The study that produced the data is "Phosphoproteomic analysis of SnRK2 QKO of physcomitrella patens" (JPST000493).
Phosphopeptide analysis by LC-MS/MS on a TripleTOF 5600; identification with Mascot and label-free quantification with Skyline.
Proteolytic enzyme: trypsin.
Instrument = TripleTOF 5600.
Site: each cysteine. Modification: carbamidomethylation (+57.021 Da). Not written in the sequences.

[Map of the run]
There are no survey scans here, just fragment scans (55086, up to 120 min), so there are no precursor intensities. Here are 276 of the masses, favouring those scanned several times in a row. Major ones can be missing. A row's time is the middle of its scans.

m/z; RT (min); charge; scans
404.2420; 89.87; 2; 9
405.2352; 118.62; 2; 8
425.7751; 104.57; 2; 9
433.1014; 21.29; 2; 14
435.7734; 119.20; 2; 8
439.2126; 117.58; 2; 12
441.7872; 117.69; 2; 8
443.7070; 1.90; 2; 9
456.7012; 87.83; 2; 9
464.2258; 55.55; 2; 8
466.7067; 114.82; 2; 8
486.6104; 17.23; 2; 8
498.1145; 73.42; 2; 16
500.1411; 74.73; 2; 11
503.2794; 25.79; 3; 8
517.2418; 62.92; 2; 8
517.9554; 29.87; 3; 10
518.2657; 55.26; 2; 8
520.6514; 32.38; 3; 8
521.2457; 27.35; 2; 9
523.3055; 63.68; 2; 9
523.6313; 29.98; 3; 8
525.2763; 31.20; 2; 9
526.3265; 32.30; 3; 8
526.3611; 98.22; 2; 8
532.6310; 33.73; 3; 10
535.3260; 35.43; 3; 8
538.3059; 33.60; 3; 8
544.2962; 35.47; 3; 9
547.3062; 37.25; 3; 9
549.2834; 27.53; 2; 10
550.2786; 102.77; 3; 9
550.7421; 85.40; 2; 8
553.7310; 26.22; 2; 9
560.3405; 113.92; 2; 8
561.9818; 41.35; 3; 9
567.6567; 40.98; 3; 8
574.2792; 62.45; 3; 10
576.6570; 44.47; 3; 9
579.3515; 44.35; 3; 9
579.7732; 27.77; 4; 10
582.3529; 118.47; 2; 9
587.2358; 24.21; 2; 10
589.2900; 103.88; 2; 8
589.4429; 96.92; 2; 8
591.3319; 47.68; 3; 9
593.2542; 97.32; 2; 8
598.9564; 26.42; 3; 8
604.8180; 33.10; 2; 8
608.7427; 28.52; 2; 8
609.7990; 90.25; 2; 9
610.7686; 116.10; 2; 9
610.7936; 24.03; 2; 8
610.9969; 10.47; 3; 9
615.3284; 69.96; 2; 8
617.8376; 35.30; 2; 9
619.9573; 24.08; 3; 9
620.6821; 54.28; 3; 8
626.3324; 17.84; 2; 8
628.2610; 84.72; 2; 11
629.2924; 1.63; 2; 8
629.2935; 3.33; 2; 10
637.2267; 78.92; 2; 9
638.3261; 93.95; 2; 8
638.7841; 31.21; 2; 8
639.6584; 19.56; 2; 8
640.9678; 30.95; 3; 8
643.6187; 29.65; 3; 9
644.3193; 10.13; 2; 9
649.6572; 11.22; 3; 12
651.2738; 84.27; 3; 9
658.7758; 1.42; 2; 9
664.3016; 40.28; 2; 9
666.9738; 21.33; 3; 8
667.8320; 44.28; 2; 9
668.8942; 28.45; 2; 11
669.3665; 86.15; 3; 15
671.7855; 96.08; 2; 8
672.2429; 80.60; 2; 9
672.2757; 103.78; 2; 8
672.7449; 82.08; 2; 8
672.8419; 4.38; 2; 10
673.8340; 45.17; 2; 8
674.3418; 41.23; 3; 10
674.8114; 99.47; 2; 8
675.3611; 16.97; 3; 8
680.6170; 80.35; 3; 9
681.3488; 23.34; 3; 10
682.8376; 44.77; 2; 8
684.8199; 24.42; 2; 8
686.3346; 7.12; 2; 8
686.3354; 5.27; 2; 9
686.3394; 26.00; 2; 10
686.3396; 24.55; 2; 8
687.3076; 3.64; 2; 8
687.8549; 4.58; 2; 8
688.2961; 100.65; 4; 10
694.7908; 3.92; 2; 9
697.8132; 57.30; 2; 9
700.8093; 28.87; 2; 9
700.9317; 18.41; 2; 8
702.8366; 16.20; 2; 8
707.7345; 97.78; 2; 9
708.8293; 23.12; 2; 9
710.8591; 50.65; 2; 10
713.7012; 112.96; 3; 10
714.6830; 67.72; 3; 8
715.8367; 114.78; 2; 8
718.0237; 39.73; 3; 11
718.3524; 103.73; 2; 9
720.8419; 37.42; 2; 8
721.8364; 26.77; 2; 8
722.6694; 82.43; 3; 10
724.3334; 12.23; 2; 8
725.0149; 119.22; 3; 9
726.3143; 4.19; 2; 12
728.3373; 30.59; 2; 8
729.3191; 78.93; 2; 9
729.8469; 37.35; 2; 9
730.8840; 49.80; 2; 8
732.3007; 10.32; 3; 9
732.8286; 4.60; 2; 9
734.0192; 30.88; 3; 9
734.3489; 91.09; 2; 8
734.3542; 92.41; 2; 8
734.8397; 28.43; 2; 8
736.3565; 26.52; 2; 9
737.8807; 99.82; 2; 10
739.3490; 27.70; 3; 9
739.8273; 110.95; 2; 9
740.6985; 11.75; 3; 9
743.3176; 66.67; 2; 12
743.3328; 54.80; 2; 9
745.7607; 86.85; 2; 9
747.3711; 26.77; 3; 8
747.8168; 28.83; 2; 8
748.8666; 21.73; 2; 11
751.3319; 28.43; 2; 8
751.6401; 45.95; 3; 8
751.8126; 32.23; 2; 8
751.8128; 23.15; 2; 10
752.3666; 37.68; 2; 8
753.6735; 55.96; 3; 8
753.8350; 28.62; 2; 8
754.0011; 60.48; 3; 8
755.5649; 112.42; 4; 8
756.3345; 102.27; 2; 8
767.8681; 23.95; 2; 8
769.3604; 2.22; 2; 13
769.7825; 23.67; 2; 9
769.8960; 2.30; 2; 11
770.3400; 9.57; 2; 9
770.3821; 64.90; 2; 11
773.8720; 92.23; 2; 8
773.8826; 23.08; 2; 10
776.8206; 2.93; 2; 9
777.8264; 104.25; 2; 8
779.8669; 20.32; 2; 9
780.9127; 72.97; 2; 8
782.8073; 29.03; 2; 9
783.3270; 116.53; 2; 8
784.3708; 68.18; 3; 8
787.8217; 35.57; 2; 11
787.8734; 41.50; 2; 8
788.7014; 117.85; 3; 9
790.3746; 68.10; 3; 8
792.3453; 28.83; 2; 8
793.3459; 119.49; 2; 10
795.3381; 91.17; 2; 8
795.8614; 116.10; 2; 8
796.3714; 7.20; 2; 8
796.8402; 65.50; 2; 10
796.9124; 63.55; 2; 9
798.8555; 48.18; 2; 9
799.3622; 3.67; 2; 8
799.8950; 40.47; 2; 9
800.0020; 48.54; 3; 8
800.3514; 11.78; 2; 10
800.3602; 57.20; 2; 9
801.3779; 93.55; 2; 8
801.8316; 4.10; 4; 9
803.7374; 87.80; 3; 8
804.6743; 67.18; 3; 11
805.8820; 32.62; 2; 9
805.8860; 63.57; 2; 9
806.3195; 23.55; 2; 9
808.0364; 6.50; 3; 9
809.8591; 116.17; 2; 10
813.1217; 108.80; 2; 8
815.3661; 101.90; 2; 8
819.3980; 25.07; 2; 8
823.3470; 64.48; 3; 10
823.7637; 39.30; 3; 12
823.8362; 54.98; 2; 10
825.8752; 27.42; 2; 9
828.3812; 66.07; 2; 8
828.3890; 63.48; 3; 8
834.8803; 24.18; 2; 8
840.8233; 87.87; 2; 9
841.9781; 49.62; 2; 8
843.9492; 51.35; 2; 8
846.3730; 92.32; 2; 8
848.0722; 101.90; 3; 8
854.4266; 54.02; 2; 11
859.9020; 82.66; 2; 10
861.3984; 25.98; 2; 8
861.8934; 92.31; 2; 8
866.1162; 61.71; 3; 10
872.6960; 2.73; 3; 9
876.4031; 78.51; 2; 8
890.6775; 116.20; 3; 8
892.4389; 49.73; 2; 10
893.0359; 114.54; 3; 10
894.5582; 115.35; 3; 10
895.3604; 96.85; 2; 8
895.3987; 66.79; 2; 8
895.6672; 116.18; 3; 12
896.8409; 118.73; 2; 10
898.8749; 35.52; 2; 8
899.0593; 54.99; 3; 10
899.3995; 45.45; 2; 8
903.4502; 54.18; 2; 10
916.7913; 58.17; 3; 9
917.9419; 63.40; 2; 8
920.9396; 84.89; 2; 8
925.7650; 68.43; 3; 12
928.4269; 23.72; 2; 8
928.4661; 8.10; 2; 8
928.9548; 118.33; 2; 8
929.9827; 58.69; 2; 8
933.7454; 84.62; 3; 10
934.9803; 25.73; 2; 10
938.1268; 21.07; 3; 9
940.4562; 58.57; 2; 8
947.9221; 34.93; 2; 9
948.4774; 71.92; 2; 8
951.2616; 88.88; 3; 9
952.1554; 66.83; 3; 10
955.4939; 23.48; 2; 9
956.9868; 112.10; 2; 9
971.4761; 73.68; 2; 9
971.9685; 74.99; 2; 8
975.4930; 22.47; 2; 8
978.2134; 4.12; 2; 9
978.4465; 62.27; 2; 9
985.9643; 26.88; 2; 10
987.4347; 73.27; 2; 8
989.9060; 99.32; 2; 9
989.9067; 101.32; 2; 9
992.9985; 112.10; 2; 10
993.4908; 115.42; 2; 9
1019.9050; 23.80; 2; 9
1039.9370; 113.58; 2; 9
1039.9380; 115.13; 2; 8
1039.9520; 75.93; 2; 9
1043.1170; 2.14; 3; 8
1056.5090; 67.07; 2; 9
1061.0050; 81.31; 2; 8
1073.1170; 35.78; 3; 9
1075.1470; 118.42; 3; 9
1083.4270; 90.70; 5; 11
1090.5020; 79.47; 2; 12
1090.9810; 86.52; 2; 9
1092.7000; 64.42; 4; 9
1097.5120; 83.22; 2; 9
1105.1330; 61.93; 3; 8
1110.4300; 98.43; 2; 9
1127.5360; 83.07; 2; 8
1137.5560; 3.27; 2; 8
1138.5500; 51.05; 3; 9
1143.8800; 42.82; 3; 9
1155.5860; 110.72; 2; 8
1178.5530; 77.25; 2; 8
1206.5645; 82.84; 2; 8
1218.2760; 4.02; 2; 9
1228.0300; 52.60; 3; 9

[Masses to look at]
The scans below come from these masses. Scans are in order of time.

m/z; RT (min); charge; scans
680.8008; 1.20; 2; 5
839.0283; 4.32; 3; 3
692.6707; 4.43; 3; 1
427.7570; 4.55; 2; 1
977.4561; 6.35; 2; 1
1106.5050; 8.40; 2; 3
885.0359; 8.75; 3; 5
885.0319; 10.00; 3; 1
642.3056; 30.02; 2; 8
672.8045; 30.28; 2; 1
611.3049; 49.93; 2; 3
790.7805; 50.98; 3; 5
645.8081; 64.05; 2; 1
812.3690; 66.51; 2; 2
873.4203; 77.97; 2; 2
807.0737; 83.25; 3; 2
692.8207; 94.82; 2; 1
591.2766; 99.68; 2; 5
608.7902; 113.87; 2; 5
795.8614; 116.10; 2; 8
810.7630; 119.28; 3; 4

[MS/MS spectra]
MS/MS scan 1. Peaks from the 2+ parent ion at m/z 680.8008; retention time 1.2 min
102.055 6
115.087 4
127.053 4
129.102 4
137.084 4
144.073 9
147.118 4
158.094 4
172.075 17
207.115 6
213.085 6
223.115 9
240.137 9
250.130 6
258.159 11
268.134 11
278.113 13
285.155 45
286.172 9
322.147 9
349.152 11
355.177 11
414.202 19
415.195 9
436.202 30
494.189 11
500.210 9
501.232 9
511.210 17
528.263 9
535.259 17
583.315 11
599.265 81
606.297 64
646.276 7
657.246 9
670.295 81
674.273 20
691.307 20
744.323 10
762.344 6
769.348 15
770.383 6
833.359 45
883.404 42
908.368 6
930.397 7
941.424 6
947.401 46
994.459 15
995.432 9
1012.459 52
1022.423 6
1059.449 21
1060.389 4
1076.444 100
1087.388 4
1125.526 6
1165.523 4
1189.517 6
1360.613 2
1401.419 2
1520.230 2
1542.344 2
Ion assignments:
102.055 Imm-E
158.094 y1-NH3
172.075 b2
268.134 b3-NH3
278.113 int NY
285.155 b3
349.152 int NYA
414.202 b4
436.202 y3
511.210 b5-NH3
535.259 y4-CH4SO
599.265 y4
606.297 y5-CH4SO
670.295 y5
674.273 b6-NH3
691.307 b6
744.323 b7-H2O
762.344 b7
833.359 y6
883.404 y7-CH4SO
908.368 b8-NH3
947.401 y7
1022.423 b9-NH3
1076.444 y8
1125.526 y9-CH4SO
1189.517 y9
Proposed sequence: NGLENYAYNM(+15.99)R [high]

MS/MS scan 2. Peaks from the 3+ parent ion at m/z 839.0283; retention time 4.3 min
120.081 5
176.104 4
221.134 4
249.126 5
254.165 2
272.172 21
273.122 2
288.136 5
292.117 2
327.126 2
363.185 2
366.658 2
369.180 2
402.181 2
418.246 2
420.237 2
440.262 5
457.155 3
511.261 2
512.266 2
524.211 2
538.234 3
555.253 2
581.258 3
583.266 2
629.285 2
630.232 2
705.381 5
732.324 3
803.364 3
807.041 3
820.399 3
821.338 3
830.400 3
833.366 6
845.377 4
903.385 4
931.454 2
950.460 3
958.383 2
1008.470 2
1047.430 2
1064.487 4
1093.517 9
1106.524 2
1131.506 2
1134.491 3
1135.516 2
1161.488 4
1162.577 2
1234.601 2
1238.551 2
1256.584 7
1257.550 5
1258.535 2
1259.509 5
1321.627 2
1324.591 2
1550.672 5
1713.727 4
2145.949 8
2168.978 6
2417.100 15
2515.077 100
Ion assignments:
120.081 Imm-F
249.126 b2
272.172 y2
273.122 int TGN
288.136 b3-H2O
366.658 y6(2+)
402.181 y7(2+)
440.262 y4-H3PO4
457.155 int PDED
511.261 int QRPE
524.211 y9(2+)
538.234 y4
581.258 y11-H3PO4(2+)
705.381 y7-H3PO4
732.324 y6
803.364 y7
820.399 y8-H3PO4
833.366 precursor-NH3(3+)
958.383 y16-NH3(2+)
1047.430 y9
1064.487 y10-H3PO4
1093.517 b9
1135.516 y20-H3PO4(2+)
1238.551 b10-H2O
1256.584 b10
1259.509 y11
1324.591 y12-H3PO4
1550.672 y14-H3PO4
2145.949 b19-H3PO4
2168.978 y19-H3PO4
2515.077 precursor
Proposed sequence: FTGNYQRPEYPDEDAGHVS(+79.97)PR [high]

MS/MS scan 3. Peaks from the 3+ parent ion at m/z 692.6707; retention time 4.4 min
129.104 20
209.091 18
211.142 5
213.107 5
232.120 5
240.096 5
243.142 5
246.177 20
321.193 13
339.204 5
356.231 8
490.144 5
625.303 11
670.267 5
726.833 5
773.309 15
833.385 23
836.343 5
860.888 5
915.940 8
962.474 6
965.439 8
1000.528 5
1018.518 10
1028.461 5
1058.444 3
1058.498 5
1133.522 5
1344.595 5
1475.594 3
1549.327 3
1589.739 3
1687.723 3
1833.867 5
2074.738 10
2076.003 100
Ion assignments:
243.142 b2
246.177 y2
339.204 b3-NH3
356.231 b3
833.385 y7
860.888 y15(2+)
965.439 b17(2+)
1018.518 y9
1058.498 b9
1133.522 y10
1833.867 y16
Proposed sequence: NKLEQCVADGKLDDEDVK [fairly high]

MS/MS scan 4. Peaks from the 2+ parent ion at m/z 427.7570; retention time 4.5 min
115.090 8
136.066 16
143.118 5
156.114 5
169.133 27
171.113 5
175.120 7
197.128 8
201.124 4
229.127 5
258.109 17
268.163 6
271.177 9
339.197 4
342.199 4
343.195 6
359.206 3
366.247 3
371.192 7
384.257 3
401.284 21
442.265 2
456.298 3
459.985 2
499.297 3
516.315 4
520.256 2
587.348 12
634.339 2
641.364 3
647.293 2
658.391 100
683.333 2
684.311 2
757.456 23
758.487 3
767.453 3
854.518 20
Ion assignments:
143.118 int VA-CO
169.133 a2
171.113 int VA
175.120 y1
197.128 b2
258.109 int AAD
268.163 b3
271.177 y2-NH3
339.197 b4
342.199 int DIL
371.192 int AADI
384.257 y3-NH3
401.284 y3
499.297 y4-NH3
516.315 y4
587.348 y5
641.364 y6-NH3
658.391 y6
757.456 y7
Proposed sequence: PVAADILR [high]

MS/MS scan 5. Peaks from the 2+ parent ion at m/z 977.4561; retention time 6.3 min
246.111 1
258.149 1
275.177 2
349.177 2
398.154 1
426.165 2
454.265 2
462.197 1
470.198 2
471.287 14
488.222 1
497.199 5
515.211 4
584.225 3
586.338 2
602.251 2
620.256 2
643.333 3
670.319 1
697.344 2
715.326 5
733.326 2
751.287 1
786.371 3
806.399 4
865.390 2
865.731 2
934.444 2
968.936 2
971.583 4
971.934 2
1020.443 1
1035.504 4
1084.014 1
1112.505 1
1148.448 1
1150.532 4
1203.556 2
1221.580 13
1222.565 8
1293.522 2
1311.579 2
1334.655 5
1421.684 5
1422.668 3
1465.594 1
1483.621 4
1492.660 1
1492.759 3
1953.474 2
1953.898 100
Ion assignments:
258.149 y2-NH3
275.177 y2
454.265 y4-NH3
471.287 y4
515.211 b6-H2O
602.251 b7-H2O
620.256 b7
643.333 y6
715.326 b8-H2O
733.326 b8
786.371 b9-H2O
806.399 y7
934.444 y8
968.936 precursor-NH3(2+)
1020.443 b11
1035.504 y9
1150.532 y10
1203.556 y11-H2O
1221.580 y11
1311.579 b13
1334.655 y12
1421.684 y13
1465.594 b15-H2O
1483.621 b15
1953.898 precursor
Proposed sequence: ESSGTASLADTQYGDPVQK [high]

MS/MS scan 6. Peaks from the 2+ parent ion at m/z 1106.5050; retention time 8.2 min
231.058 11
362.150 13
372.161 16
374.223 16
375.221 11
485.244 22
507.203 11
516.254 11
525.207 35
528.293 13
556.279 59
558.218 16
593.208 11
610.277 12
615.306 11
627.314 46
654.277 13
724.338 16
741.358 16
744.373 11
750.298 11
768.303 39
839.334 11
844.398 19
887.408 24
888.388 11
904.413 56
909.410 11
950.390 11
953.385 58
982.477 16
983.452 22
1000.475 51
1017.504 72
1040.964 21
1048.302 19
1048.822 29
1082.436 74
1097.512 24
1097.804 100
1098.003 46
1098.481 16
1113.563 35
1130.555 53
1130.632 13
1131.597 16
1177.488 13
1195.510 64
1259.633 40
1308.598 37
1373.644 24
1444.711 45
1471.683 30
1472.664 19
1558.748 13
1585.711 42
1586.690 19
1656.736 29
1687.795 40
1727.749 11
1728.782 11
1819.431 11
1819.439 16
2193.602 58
Ion assignments:
362.150 y3
485.244 b4
507.203 y4-H2O
556.279 b5
610.277 b6-NH3
627.314 b6
724.338 b7-NH3
741.358 b7
750.298 y6-H2O
768.303 y6
839.334 y7
904.413 b8
953.385 y8
1000.475 b9-NH3
1017.504 b9
1082.436 y9
1097.512 precursor-H2O(2+)
1098.003 precursor-NH3(2+)
1113.563 b10-NH3
1177.488 y10-H2O
1195.510 y10
1259.633 b11
1308.598 y11
1373.644 b12
1444.711 b13
1471.683 y12
1558.748 b14
1585.711 y13
1656.736 y14
1687.795 b15
1727.749 y15
Proposed sequence: NEQLAANYLLENANEYDDL [high]

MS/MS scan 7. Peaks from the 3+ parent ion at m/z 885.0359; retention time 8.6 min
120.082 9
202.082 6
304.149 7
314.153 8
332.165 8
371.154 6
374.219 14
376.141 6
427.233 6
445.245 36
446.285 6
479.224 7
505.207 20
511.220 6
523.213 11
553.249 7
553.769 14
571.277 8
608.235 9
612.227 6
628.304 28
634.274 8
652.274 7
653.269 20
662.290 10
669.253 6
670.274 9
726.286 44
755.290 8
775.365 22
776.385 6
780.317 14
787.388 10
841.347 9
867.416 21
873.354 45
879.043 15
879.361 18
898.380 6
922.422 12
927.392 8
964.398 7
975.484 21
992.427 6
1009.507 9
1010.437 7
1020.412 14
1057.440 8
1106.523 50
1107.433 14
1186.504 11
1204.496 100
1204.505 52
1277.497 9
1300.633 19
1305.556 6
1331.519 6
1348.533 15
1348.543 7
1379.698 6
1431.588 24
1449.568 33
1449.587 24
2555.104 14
Ion assignments:
120.082 Imm-F
202.082 b2
376.141 b4
427.233 y5-H2O
445.245 y5
479.224 int PSFF
505.207 b5-H2O
523.213 b5
553.769 y12-H3PO4(2+)
571.277 y7-H3PO4
612.227 y6
628.304 y8-H3PO4
652.274 b6-H2O
653.269 y13(2+)
669.253 y7
670.274 b6
726.286 y8
775.365 y9-H3PO4
841.347 b8
873.354 y9
879.043 precursor-H2O(3+)
879.361 precursor-NH3(3+)
898.380 y18-NH3(2+)
992.427 y20(2+)
1020.412 y10
1057.440 y21-NH3(2+)
1106.523 y12-H3PO4
1107.433 y11
1186.504 y12-H2O
1204.505 y12
1277.497 b12
1305.556 y13
1331.519 b13-NH3
1348.543 b13
1431.588 b14-H2O
1449.587 b14
Proposed sequence: NSSSFFGNSSFDATPSFFGGS(+79.97)PGGSK [high]

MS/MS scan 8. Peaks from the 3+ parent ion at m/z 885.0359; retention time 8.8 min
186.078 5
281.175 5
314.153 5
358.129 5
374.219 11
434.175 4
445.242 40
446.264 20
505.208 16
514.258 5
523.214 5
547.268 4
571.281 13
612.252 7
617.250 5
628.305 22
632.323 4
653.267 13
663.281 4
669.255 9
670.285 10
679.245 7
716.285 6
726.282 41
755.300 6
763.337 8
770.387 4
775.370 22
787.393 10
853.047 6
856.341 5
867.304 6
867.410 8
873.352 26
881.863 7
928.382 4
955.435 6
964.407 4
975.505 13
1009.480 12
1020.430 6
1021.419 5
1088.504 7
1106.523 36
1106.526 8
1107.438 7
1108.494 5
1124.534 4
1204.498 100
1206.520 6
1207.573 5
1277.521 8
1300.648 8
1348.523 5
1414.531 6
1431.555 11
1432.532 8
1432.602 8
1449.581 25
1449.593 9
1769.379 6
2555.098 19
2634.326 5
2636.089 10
The same precursor as scan 7 and at about the same time. The peaks in common include scan 7's y5, y7, y8, y9, y10, y11, y12 and y13(2+).
Ion assignments:
358.129 b4-H2O
445.242 y5
505.208 b5-H2O
514.258 y6-H3PO4
523.214 b5
571.281 y7-H3PO4
628.305 y8-H3PO4
653.267 y13(2+)
669.255 y7
670.285 b6
726.282 y8
775.370 y9-H3PO4
873.352 y9
928.382 b9
1009.480 y11-H3PO4
1020.430 y10
1106.526 y12-H3PO4
1107.438 y11
1204.498 y12
1207.573 y13-H3PO4
1277.521 b12
1348.523 b13
1431.555 b14-H2O
1449.593 b14
Proposed sequence: NSSSFFGNSSFDATPSFFGGS(+79.97)PGGSK [high]

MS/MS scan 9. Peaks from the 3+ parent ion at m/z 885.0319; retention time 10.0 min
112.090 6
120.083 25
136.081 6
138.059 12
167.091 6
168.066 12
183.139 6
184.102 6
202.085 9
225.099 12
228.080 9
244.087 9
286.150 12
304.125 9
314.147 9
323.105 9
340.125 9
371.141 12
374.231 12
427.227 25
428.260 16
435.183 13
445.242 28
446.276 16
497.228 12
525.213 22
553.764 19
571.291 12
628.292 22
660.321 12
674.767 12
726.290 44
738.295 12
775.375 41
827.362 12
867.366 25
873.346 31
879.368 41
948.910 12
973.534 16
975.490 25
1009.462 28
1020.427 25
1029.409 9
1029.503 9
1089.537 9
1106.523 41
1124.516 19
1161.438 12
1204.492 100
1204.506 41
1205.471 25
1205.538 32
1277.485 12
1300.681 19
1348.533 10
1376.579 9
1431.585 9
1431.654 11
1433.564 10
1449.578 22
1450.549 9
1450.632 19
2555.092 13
The same precursor as scan 7. Recurring here: that scan's b12, b13, b14, y5, y8, y9, y10 and y12.
Ion assignments:
120.083 Imm-F
202.085 b2
286.150 y7-H3PO4(2+)
427.227 y5-H2O
445.242 y5
553.764 y12-H3PO4(2+)
571.291 y7-H3PO4
726.290 y8
775.375 y9-H3PO4
873.346 y9
879.368 precursor-NH3(3+)
1009.462 y11-H3PO4
1020.427 y10
1106.523 y12-H3PO4
1204.506 y12
1277.485 b12
1348.533 b13
1376.579 y14
1431.585 b14-H2O
1449.578 b14
Proposed sequence: NSSSFFGNSSFDATPSFFGGS(+79.97)PGGSK [low]; else NSSSFFGNSSFDATPSFFGGSPGGS(+79.97)K [very low]
These differ only in where the modification sits.

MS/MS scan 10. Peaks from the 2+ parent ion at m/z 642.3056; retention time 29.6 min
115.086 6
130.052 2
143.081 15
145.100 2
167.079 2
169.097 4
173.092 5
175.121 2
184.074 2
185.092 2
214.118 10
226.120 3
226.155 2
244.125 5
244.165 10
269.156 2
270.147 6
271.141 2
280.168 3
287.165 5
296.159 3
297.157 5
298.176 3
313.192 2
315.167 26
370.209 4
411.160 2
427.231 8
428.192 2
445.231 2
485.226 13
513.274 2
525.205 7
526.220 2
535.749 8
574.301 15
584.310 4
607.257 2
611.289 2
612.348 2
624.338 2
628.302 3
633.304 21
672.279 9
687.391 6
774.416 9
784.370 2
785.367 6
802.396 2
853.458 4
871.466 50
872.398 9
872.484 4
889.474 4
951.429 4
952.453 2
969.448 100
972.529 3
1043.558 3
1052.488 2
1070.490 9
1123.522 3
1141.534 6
Ion assignments:
115.086 a2
143.081 b2
173.092 int AT
185.092 int PS
214.118 b3
226.155 y2-H2O
244.165 y2
280.168 int PSL-H2O
297.157 b4-H2O
298.176 int PSL
313.192 y3-H3PO4
315.167 b4
370.209 y4-H3PO4
411.160 y3
427.231 y5-H3PO4
428.192 y8-NH3(2+)
485.226 y9(2+)
525.205 y5
535.749 y10(2+)
574.301 y6-H3PO4
633.304 precursor-H2O(2+)
672.279 y6
687.391 y7-H3PO4
774.416 y8-H3PO4
785.367 y7
871.466 y9-H3PO4
872.398 y8
951.429 y9-H2O
969.448 y9
972.529 y10-H3PO4
1043.558 y11-H3PO4
1052.488 y10-H2O
1070.490 y10
1123.522 y11-H2O
1141.534 y11
Proposed sequence: AAATPSLFGGS(+79.97)PK [high]

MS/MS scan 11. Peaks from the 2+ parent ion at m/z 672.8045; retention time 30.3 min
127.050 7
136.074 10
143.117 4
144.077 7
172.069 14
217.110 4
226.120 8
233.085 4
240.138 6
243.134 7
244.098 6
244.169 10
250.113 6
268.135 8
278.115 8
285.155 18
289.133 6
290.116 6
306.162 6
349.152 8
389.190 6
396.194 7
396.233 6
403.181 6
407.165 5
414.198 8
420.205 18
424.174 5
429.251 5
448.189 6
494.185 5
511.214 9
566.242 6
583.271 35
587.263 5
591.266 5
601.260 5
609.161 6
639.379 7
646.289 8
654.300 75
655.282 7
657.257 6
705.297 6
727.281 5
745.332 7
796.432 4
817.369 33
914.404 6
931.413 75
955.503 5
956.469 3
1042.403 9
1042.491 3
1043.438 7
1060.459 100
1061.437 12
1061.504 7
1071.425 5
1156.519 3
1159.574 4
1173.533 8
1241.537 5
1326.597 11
Compared with scan 1, the neutral mass is about 15.99 Da lighter. The peaks in common include scan 1's b2, b3 and b4. Shifted by that mass: that scan's y3 to 420.205, y4 to 583.271, y5 to 654.300, y6 to 817.369, y7 to 931.413.
Ion assignments:
136.074 Imm-Y
144.077 a2
172.069 b2
243.134 int LE
278.115 int NY
285.155 b3
289.133 y2-NH3
306.162 y2
349.152 int NYA
396.194 b4-H2O
403.181 y3-NH3
414.198 b4
420.205 y3
511.214 b5-NH3
566.242 y4-NH3
583.271 y4
587.263 y9(2+)
654.300 y5
817.369 y6
931.413 y7
1043.438 y8-NH3
1060.459 y8
1156.519 y9-NH3
1173.533 y9
Proposed sequence: NGLENYAYNMR [high]

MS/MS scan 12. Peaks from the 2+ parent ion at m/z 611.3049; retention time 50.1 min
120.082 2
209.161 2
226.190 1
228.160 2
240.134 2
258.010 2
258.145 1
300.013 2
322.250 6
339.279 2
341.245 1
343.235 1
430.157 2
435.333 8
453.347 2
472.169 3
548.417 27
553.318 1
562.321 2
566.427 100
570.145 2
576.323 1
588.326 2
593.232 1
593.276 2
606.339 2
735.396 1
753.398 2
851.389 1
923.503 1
Ion assignments:
120.082 Imm-F
240.134 b3-H2O
258.145 b3
562.321 precursor-H3PO4(2+)
606.339 y5-H3PO4
753.398 y6-H3PO4
851.389 y6
923.503 y8-H3PO4
Proposed sequence: LSGLFSS(+79.97)FKR [low]; else LSGLFS(+79.97)SFKR [low]
These differ only in where the modification sits.

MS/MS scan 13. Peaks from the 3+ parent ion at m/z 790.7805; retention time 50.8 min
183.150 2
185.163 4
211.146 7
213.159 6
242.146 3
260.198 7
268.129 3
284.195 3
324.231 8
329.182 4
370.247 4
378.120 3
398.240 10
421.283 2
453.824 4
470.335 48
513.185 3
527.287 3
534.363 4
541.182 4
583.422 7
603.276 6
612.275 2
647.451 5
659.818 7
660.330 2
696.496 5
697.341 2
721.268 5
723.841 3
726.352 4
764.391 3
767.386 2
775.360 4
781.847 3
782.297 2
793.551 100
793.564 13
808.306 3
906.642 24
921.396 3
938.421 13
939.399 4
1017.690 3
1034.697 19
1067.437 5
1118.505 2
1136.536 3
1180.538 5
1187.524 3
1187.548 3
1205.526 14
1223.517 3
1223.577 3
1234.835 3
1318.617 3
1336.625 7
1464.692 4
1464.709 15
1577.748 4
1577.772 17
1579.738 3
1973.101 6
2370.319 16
Ion assignments:
185.163 a2
213.159 b2
723.841 y16-H2O(2+)
793.551 b8
906.642 b9
1464.692 y16
1577.772 y17
2370.319 precursor
Proposed sequence: VLLAAVLLLSAAALAPAAAAADAS(+79.97)R [low]

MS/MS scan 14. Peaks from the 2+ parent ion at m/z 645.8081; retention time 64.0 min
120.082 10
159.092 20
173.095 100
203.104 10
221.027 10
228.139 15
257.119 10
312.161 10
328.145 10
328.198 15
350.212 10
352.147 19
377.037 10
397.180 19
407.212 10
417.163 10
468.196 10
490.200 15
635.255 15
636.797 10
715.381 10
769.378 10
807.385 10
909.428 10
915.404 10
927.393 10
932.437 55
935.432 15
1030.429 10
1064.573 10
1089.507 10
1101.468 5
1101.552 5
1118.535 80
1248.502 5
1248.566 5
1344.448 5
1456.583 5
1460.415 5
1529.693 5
Ion assignments:
159.092 Imm-W
173.095 y2
636.797 precursor-H2O(2+)
769.378 b8
807.385 y7
915.404 b9-NH3
932.437 b9
935.432 y8
1118.535 b10
Proposed sequence: AANVQVEGYWPG [very low]

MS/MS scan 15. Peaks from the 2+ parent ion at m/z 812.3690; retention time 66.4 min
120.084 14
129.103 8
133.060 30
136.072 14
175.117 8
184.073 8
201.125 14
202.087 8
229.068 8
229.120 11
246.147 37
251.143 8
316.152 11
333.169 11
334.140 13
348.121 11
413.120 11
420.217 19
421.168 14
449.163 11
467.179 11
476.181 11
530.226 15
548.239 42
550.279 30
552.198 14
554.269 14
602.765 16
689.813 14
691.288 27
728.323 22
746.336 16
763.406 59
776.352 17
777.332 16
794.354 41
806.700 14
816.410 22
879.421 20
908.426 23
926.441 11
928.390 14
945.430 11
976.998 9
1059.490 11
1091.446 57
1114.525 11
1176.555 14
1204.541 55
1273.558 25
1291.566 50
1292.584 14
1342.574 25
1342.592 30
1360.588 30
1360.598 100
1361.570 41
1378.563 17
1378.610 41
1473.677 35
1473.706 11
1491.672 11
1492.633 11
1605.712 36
Ion assignments:
133.060 y1
229.120 y2-NH3
246.147 y2
316.152 y3-NH3
348.121 b3-H2O
420.217 y4
449.163 b4-H2O
467.179 b4
476.181 int CDLS
548.239 b5-H2O
602.765 b10(2+)
689.813 b12(2+)
746.336 b13(2+)
928.390 y8-NH3
1091.446 b9
1204.541 b10
1273.558 b11-H2O
1291.566 b11
1360.588 b12-H2O
1378.610 b12
1473.677 b13-H2O
1491.672 b13
Proposed sequence: DSYTVIHCDLSSLN [fairly high]

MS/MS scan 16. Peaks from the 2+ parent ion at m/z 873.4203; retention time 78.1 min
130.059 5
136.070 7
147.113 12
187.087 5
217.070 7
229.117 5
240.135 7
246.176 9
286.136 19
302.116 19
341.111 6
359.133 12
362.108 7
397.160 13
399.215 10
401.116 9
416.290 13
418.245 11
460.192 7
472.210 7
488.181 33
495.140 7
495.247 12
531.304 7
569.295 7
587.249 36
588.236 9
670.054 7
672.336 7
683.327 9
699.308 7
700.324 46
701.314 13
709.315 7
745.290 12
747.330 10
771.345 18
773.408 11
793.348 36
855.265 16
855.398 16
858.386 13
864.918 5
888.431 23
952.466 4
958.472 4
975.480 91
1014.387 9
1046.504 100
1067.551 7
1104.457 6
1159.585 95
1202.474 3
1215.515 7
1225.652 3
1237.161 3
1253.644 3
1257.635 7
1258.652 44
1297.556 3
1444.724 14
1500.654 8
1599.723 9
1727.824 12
Ion assignments:
147.113 y1
229.117 int EV
246.176 y2
286.136 int GEV
302.116 b2
359.133 b3
416.290 y4
488.181 b4
531.304 y5
587.249 b5
700.324 b6
773.408 y7
858.386 b8
864.918 precursor-NH3(2+)
888.431 y8
975.480 y9
1046.504 y10
1159.585 y11
1215.515 b11
1258.652 y12
1444.724 y14
1500.654 b14
1599.723 b15
Proposed sequence: DWGEVLASDNQDGLVK [high]

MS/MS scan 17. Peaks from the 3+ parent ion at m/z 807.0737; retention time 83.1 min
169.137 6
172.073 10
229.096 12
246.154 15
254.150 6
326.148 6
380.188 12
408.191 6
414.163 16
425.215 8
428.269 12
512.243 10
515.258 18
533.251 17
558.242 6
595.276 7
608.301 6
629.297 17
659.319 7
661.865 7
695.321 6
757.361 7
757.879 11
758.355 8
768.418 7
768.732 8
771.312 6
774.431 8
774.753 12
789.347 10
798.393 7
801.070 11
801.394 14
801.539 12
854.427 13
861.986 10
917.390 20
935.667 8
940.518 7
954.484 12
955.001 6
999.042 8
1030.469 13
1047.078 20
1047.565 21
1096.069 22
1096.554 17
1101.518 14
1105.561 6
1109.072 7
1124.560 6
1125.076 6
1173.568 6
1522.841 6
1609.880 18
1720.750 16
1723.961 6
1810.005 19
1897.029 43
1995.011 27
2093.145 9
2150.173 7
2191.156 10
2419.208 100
Ion assignments:
172.073 b2
229.096 b3
254.150 int GPV
326.148 b4
408.191 b5-NH3
425.215 b5
428.269 y3
512.243 b6
595.276 y4
661.865 y12-H3PO4(2+)
801.070 precursor-H2O(3+)
801.394 precursor-NH3(3+)
854.427 y15(2+)
861.986 y16-H3PO4(2+)
954.484 y17(2+)
1047.078 y20-H3PO4(2+)
1096.069 y20(2+)
1124.560 y21(2+)
1522.841 y14-H3PO4
1609.880 y15-H3PO4
1810.005 y17-H3PO4
1897.029 y18-H3PO4
1995.011 y18
2093.145 y20-H3PO4
2150.173 y21-H3PO4
2191.156 y20
2419.208 precursor
Proposed sequence: NGGPVSSLSSLSLNGNVLQS(+79.97)PRR [fairly high]

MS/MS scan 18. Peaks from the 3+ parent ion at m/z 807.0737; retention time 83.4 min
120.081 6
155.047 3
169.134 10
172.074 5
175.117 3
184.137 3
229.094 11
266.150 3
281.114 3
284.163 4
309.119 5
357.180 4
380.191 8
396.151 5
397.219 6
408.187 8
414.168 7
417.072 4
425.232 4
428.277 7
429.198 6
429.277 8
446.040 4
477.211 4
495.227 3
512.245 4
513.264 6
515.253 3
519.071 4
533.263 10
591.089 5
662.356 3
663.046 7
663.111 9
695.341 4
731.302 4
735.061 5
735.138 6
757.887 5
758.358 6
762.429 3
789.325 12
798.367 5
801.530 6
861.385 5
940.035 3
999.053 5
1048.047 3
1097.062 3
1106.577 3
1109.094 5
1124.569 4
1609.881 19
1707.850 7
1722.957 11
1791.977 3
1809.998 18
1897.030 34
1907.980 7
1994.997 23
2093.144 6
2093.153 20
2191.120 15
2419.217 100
The same precursor as scan 17 and at about the same time. Recurring here: scan 17's b2, b3, b6, y3, y18, y20 and y21(2+).
Ion assignments:
155.047 b2-NH3
172.074 b2
175.117 y1
229.094 b3
309.119 b4-NH3
408.187 b5-NH3
428.277 y3
495.227 b6-NH3
512.245 b6
695.341 b8-NH3
1124.569 y21(2+)
1609.881 y15-H3PO4
1707.850 y15
1722.957 y16-H3PO4
1809.998 y17-H3PO4
1897.030 y18-H3PO4
1907.980 y17
1994.997 y18
2093.144 y20-H3PO4
2191.120 y20
2419.217 precursor
Proposed sequence: NGGPVSSLSSLSLNGNVLQS(+79.97)PRR [medium]; else NGGPVSSLSSLS(+79.97)LNGNVLQSPRR [very low]
These differ only in where the modification sits.

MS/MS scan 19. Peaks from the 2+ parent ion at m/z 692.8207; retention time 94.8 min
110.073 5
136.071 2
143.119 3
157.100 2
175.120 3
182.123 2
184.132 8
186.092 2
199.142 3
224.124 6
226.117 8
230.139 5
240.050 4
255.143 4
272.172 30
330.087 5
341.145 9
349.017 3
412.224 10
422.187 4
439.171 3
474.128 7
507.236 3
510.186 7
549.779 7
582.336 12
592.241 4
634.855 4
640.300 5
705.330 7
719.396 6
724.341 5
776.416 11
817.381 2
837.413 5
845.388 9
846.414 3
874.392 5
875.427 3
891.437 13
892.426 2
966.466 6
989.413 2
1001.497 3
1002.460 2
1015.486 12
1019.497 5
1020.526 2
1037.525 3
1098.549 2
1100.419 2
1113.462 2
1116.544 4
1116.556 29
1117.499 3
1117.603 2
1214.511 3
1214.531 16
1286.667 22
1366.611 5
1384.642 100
Ion assignments:
110.073 Imm-H
143.119 a2
175.120 y1
255.143 y2-NH3
272.172 y2
341.145 int PQD
412.224 y4-H3PO4
439.171 y3
582.336 y6-H3PO4
705.330 b7
719.396 y7-H3PO4
776.416 y8-H3PO4
817.381 y7
874.392 y8
875.427 b9
891.437 y9-H3PO4
989.413 y9
1015.486 b11-H3PO4
1019.497 y10-H3PO4
1113.462 b11
1116.556 y11-H3PO4
1117.499 y10
1214.531 y11
1384.642 precursor
Proposed sequence: GLPQDGHGIAS(+79.97)PR [high]

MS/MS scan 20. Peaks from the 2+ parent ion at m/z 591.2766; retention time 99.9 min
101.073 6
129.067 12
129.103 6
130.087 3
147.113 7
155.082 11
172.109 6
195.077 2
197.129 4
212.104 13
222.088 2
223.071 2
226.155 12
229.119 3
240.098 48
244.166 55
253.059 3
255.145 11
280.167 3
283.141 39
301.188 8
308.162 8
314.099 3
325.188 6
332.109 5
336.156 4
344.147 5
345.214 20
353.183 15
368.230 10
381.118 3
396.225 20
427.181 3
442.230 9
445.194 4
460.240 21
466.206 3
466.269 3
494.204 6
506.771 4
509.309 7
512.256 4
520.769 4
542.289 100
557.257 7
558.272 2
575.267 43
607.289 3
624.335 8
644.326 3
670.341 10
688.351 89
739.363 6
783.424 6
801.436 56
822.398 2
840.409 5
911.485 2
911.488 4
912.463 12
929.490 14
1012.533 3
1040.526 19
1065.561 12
Ion assignments:
101.073 Imm-Q
129.103 y1-H2O
130.087 y1-NH3
147.113 y1
155.082 b2-H3PO4
226.155 y2-H2O
229.119 int ID
244.166 y2
253.059 b2
283.141 b3-H3PO4
314.099 int DDT-H2O
332.109 int DDT
344.147 int IDD
345.214 y3
381.118 b3
396.225 b4-H3PO4
442.230 y4-H2O
445.194 int IDDT
460.240 y4
466.206 a4
494.204 b4
506.771 y9-H3PO4(2+)
509.309 b5-H3PO4
542.289 precursor-H3PO4(2+)
557.257 y5-H2O
575.267 y5
607.289 b5
624.335 b6-H3PO4
670.341 y6-H2O
688.351 y6
739.363 b7-H3PO4
783.424 y7-H2O
801.436 y7
840.409 b8-H3PO4
911.485 y8-H2O
912.463 y8-NH3
929.490 y8
1012.533 y9-H3PO4
Proposed sequence: AT(+79.97)QIIDDTPK [high]

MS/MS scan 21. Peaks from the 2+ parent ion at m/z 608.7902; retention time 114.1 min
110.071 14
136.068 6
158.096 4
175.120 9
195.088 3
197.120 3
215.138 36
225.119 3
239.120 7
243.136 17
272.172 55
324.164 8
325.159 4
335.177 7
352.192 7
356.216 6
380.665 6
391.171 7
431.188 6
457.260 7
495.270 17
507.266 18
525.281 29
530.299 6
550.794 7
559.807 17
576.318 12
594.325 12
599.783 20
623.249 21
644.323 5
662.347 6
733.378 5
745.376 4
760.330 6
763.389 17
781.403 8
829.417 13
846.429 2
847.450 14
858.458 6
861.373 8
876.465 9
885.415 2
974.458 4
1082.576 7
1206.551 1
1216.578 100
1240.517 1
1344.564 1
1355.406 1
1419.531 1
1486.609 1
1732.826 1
Ion assignments:
110.071 Imm-H
158.096 y1-NH3
175.120 y1
215.138 a2
225.119 b2-H2O
243.136 b2
272.172 y2
356.216 b3
380.665 y6(2+)
431.188 y7(2+)
457.260 b4
495.270 y9-H3PO4(2+)
525.281 y5-H3PO4
559.807 precursor-H3PO4(2+)
576.318 b5-H2O
594.325 b5
599.783 precursor-H2O(2+)
623.249 y5
662.347 y6-H3PO4
760.330 y6
763.389 y7-H3PO4
847.450 b8-H3PO4
861.373 y7
876.465 y8-H3PO4
974.458 y8
1216.578 precursor
Proposed sequence: EIITHPSS(+79.97)PR [fairly high]

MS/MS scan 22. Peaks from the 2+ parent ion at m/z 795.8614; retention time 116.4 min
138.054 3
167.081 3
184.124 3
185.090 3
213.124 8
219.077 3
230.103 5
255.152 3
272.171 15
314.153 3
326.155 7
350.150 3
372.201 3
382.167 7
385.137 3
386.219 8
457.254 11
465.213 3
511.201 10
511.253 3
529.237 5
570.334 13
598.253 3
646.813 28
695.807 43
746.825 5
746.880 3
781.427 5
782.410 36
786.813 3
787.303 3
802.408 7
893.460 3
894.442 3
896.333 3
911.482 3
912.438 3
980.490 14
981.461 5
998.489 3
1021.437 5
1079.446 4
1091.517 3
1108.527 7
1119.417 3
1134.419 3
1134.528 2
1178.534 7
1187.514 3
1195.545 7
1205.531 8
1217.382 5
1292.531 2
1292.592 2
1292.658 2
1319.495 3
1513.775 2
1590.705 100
Ion assignments:
167.081 int SP-H2O
185.090 int SP
272.171 y2
386.219 y3
457.254 y4
511.253 int PDLAN
570.334 y5
646.813 y12-H3PO4(2+)
695.807 y12(2+)
746.880 precursor-H3PO4(2+)
782.410 y7
893.460 y8-H2O
894.442 y8-NH3
980.490 y9-H2O
981.461 y9-NH3
998.489 y9
1108.527 y10-H2O
1187.514 b11-H2O
1205.531 b11
Proposed sequence: LSPS(+79.97)QSEPDLANPR [low]; else LSPSQS(+79.97)EPDLANPR [very low]
These differ only in where the modification sits.

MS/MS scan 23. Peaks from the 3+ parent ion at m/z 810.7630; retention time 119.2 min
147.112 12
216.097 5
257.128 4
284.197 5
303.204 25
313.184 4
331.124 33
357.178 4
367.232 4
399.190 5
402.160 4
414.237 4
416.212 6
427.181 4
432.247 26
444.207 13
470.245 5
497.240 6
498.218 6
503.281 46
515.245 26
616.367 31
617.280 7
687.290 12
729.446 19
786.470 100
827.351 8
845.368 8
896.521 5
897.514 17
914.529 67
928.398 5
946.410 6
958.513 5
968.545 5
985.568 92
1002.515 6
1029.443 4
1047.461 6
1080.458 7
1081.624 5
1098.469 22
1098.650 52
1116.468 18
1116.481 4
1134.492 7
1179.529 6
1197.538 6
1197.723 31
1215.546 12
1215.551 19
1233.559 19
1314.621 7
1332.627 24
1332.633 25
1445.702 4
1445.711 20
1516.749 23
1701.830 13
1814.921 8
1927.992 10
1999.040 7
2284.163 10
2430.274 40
Ion assignments:
147.112 y1
216.097 b2
284.197 int VLA
303.204 y3
313.184 int LAQ
331.124 b3
357.178 int DLAG
414.237 y4-H2O
416.212 a4
427.181 b4-NH3
432.247 y4
444.207 b4
497.240 b5-H2O
498.218 b5-NH3
503.281 y5
515.245 b5
616.367 y6
687.290 b7
729.446 y7
786.470 y8
827.351 b9-H2O
845.368 b9
896.521 y9-H2O
897.514 y9-NH3
914.529 y9
928.398 b10-H2O
946.410 b10
958.513 y20(2+)
968.545 y10-NH3
985.568 y10
1029.443 b11-H2O
1047.461 b11
1081.624 y11-NH3
1098.650 y11
1116.481 b12-H2O
1134.492 b12
1197.723 y12
1215.551 b13-H2O
1233.559 b13
1314.621 b14-H2O
1332.627 b14
1445.711 b15
1516.749 b16
1701.830 b18
1814.921 b19
1927.992 b20
1999.040 b21
2284.163 b24
2430.274 precursor
Proposed sequence: TNDLAGDGTTTSVVLAQGLIAEGVK [high]

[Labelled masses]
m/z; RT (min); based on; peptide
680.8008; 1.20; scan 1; NGLENYAYNM(+15.99)R
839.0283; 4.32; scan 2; FTGNYQRPEYPDEDAGHVS(+79.97)PR
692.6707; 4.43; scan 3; NKLEQCVADGKLDDEDVK
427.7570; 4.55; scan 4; PVAADILR
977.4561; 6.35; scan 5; ESSGTASLADTQYGDPVQK
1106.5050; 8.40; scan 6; NEQLAANYLLENANEYDDL
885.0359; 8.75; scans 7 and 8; NSSSFFGNSSFDATPSFFGGS(+79.97)PGGSK
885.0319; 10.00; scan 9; NSSSFFGNSSFDATPSFFGGS(+79.97)PGGSK (site uncertain)
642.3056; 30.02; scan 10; AAATPSLFGGS(+79.97)PK
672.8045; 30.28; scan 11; NGLENYAYNMR
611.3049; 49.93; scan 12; LSGLFSS(+79.97)FKR (site uncertain)
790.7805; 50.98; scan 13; VLLAAVLLLSAAALAPAAAAADAS(+79.97)R (only a guess)
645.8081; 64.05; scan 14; AANVQVEGYWPG (only a guess)
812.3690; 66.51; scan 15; DSYTVIHCDLSSLN
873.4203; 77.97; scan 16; DWGEVLASDNQDGLVK
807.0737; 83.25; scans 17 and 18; NGGPVSSLSSLSLNGNVLQS(+79.97)PRR
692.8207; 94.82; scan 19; GLPQDGHGIAS(+79.97)PR
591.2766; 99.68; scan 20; AT(+79.97)QIIDDTPK
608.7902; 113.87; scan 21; EIITHPSS(+79.97)PR
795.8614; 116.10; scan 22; LSPS(+79.97)QSEPDLANPR (site uncertain)
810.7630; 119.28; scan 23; TNDLAGDGTTTSVVLAQGLIAEGVK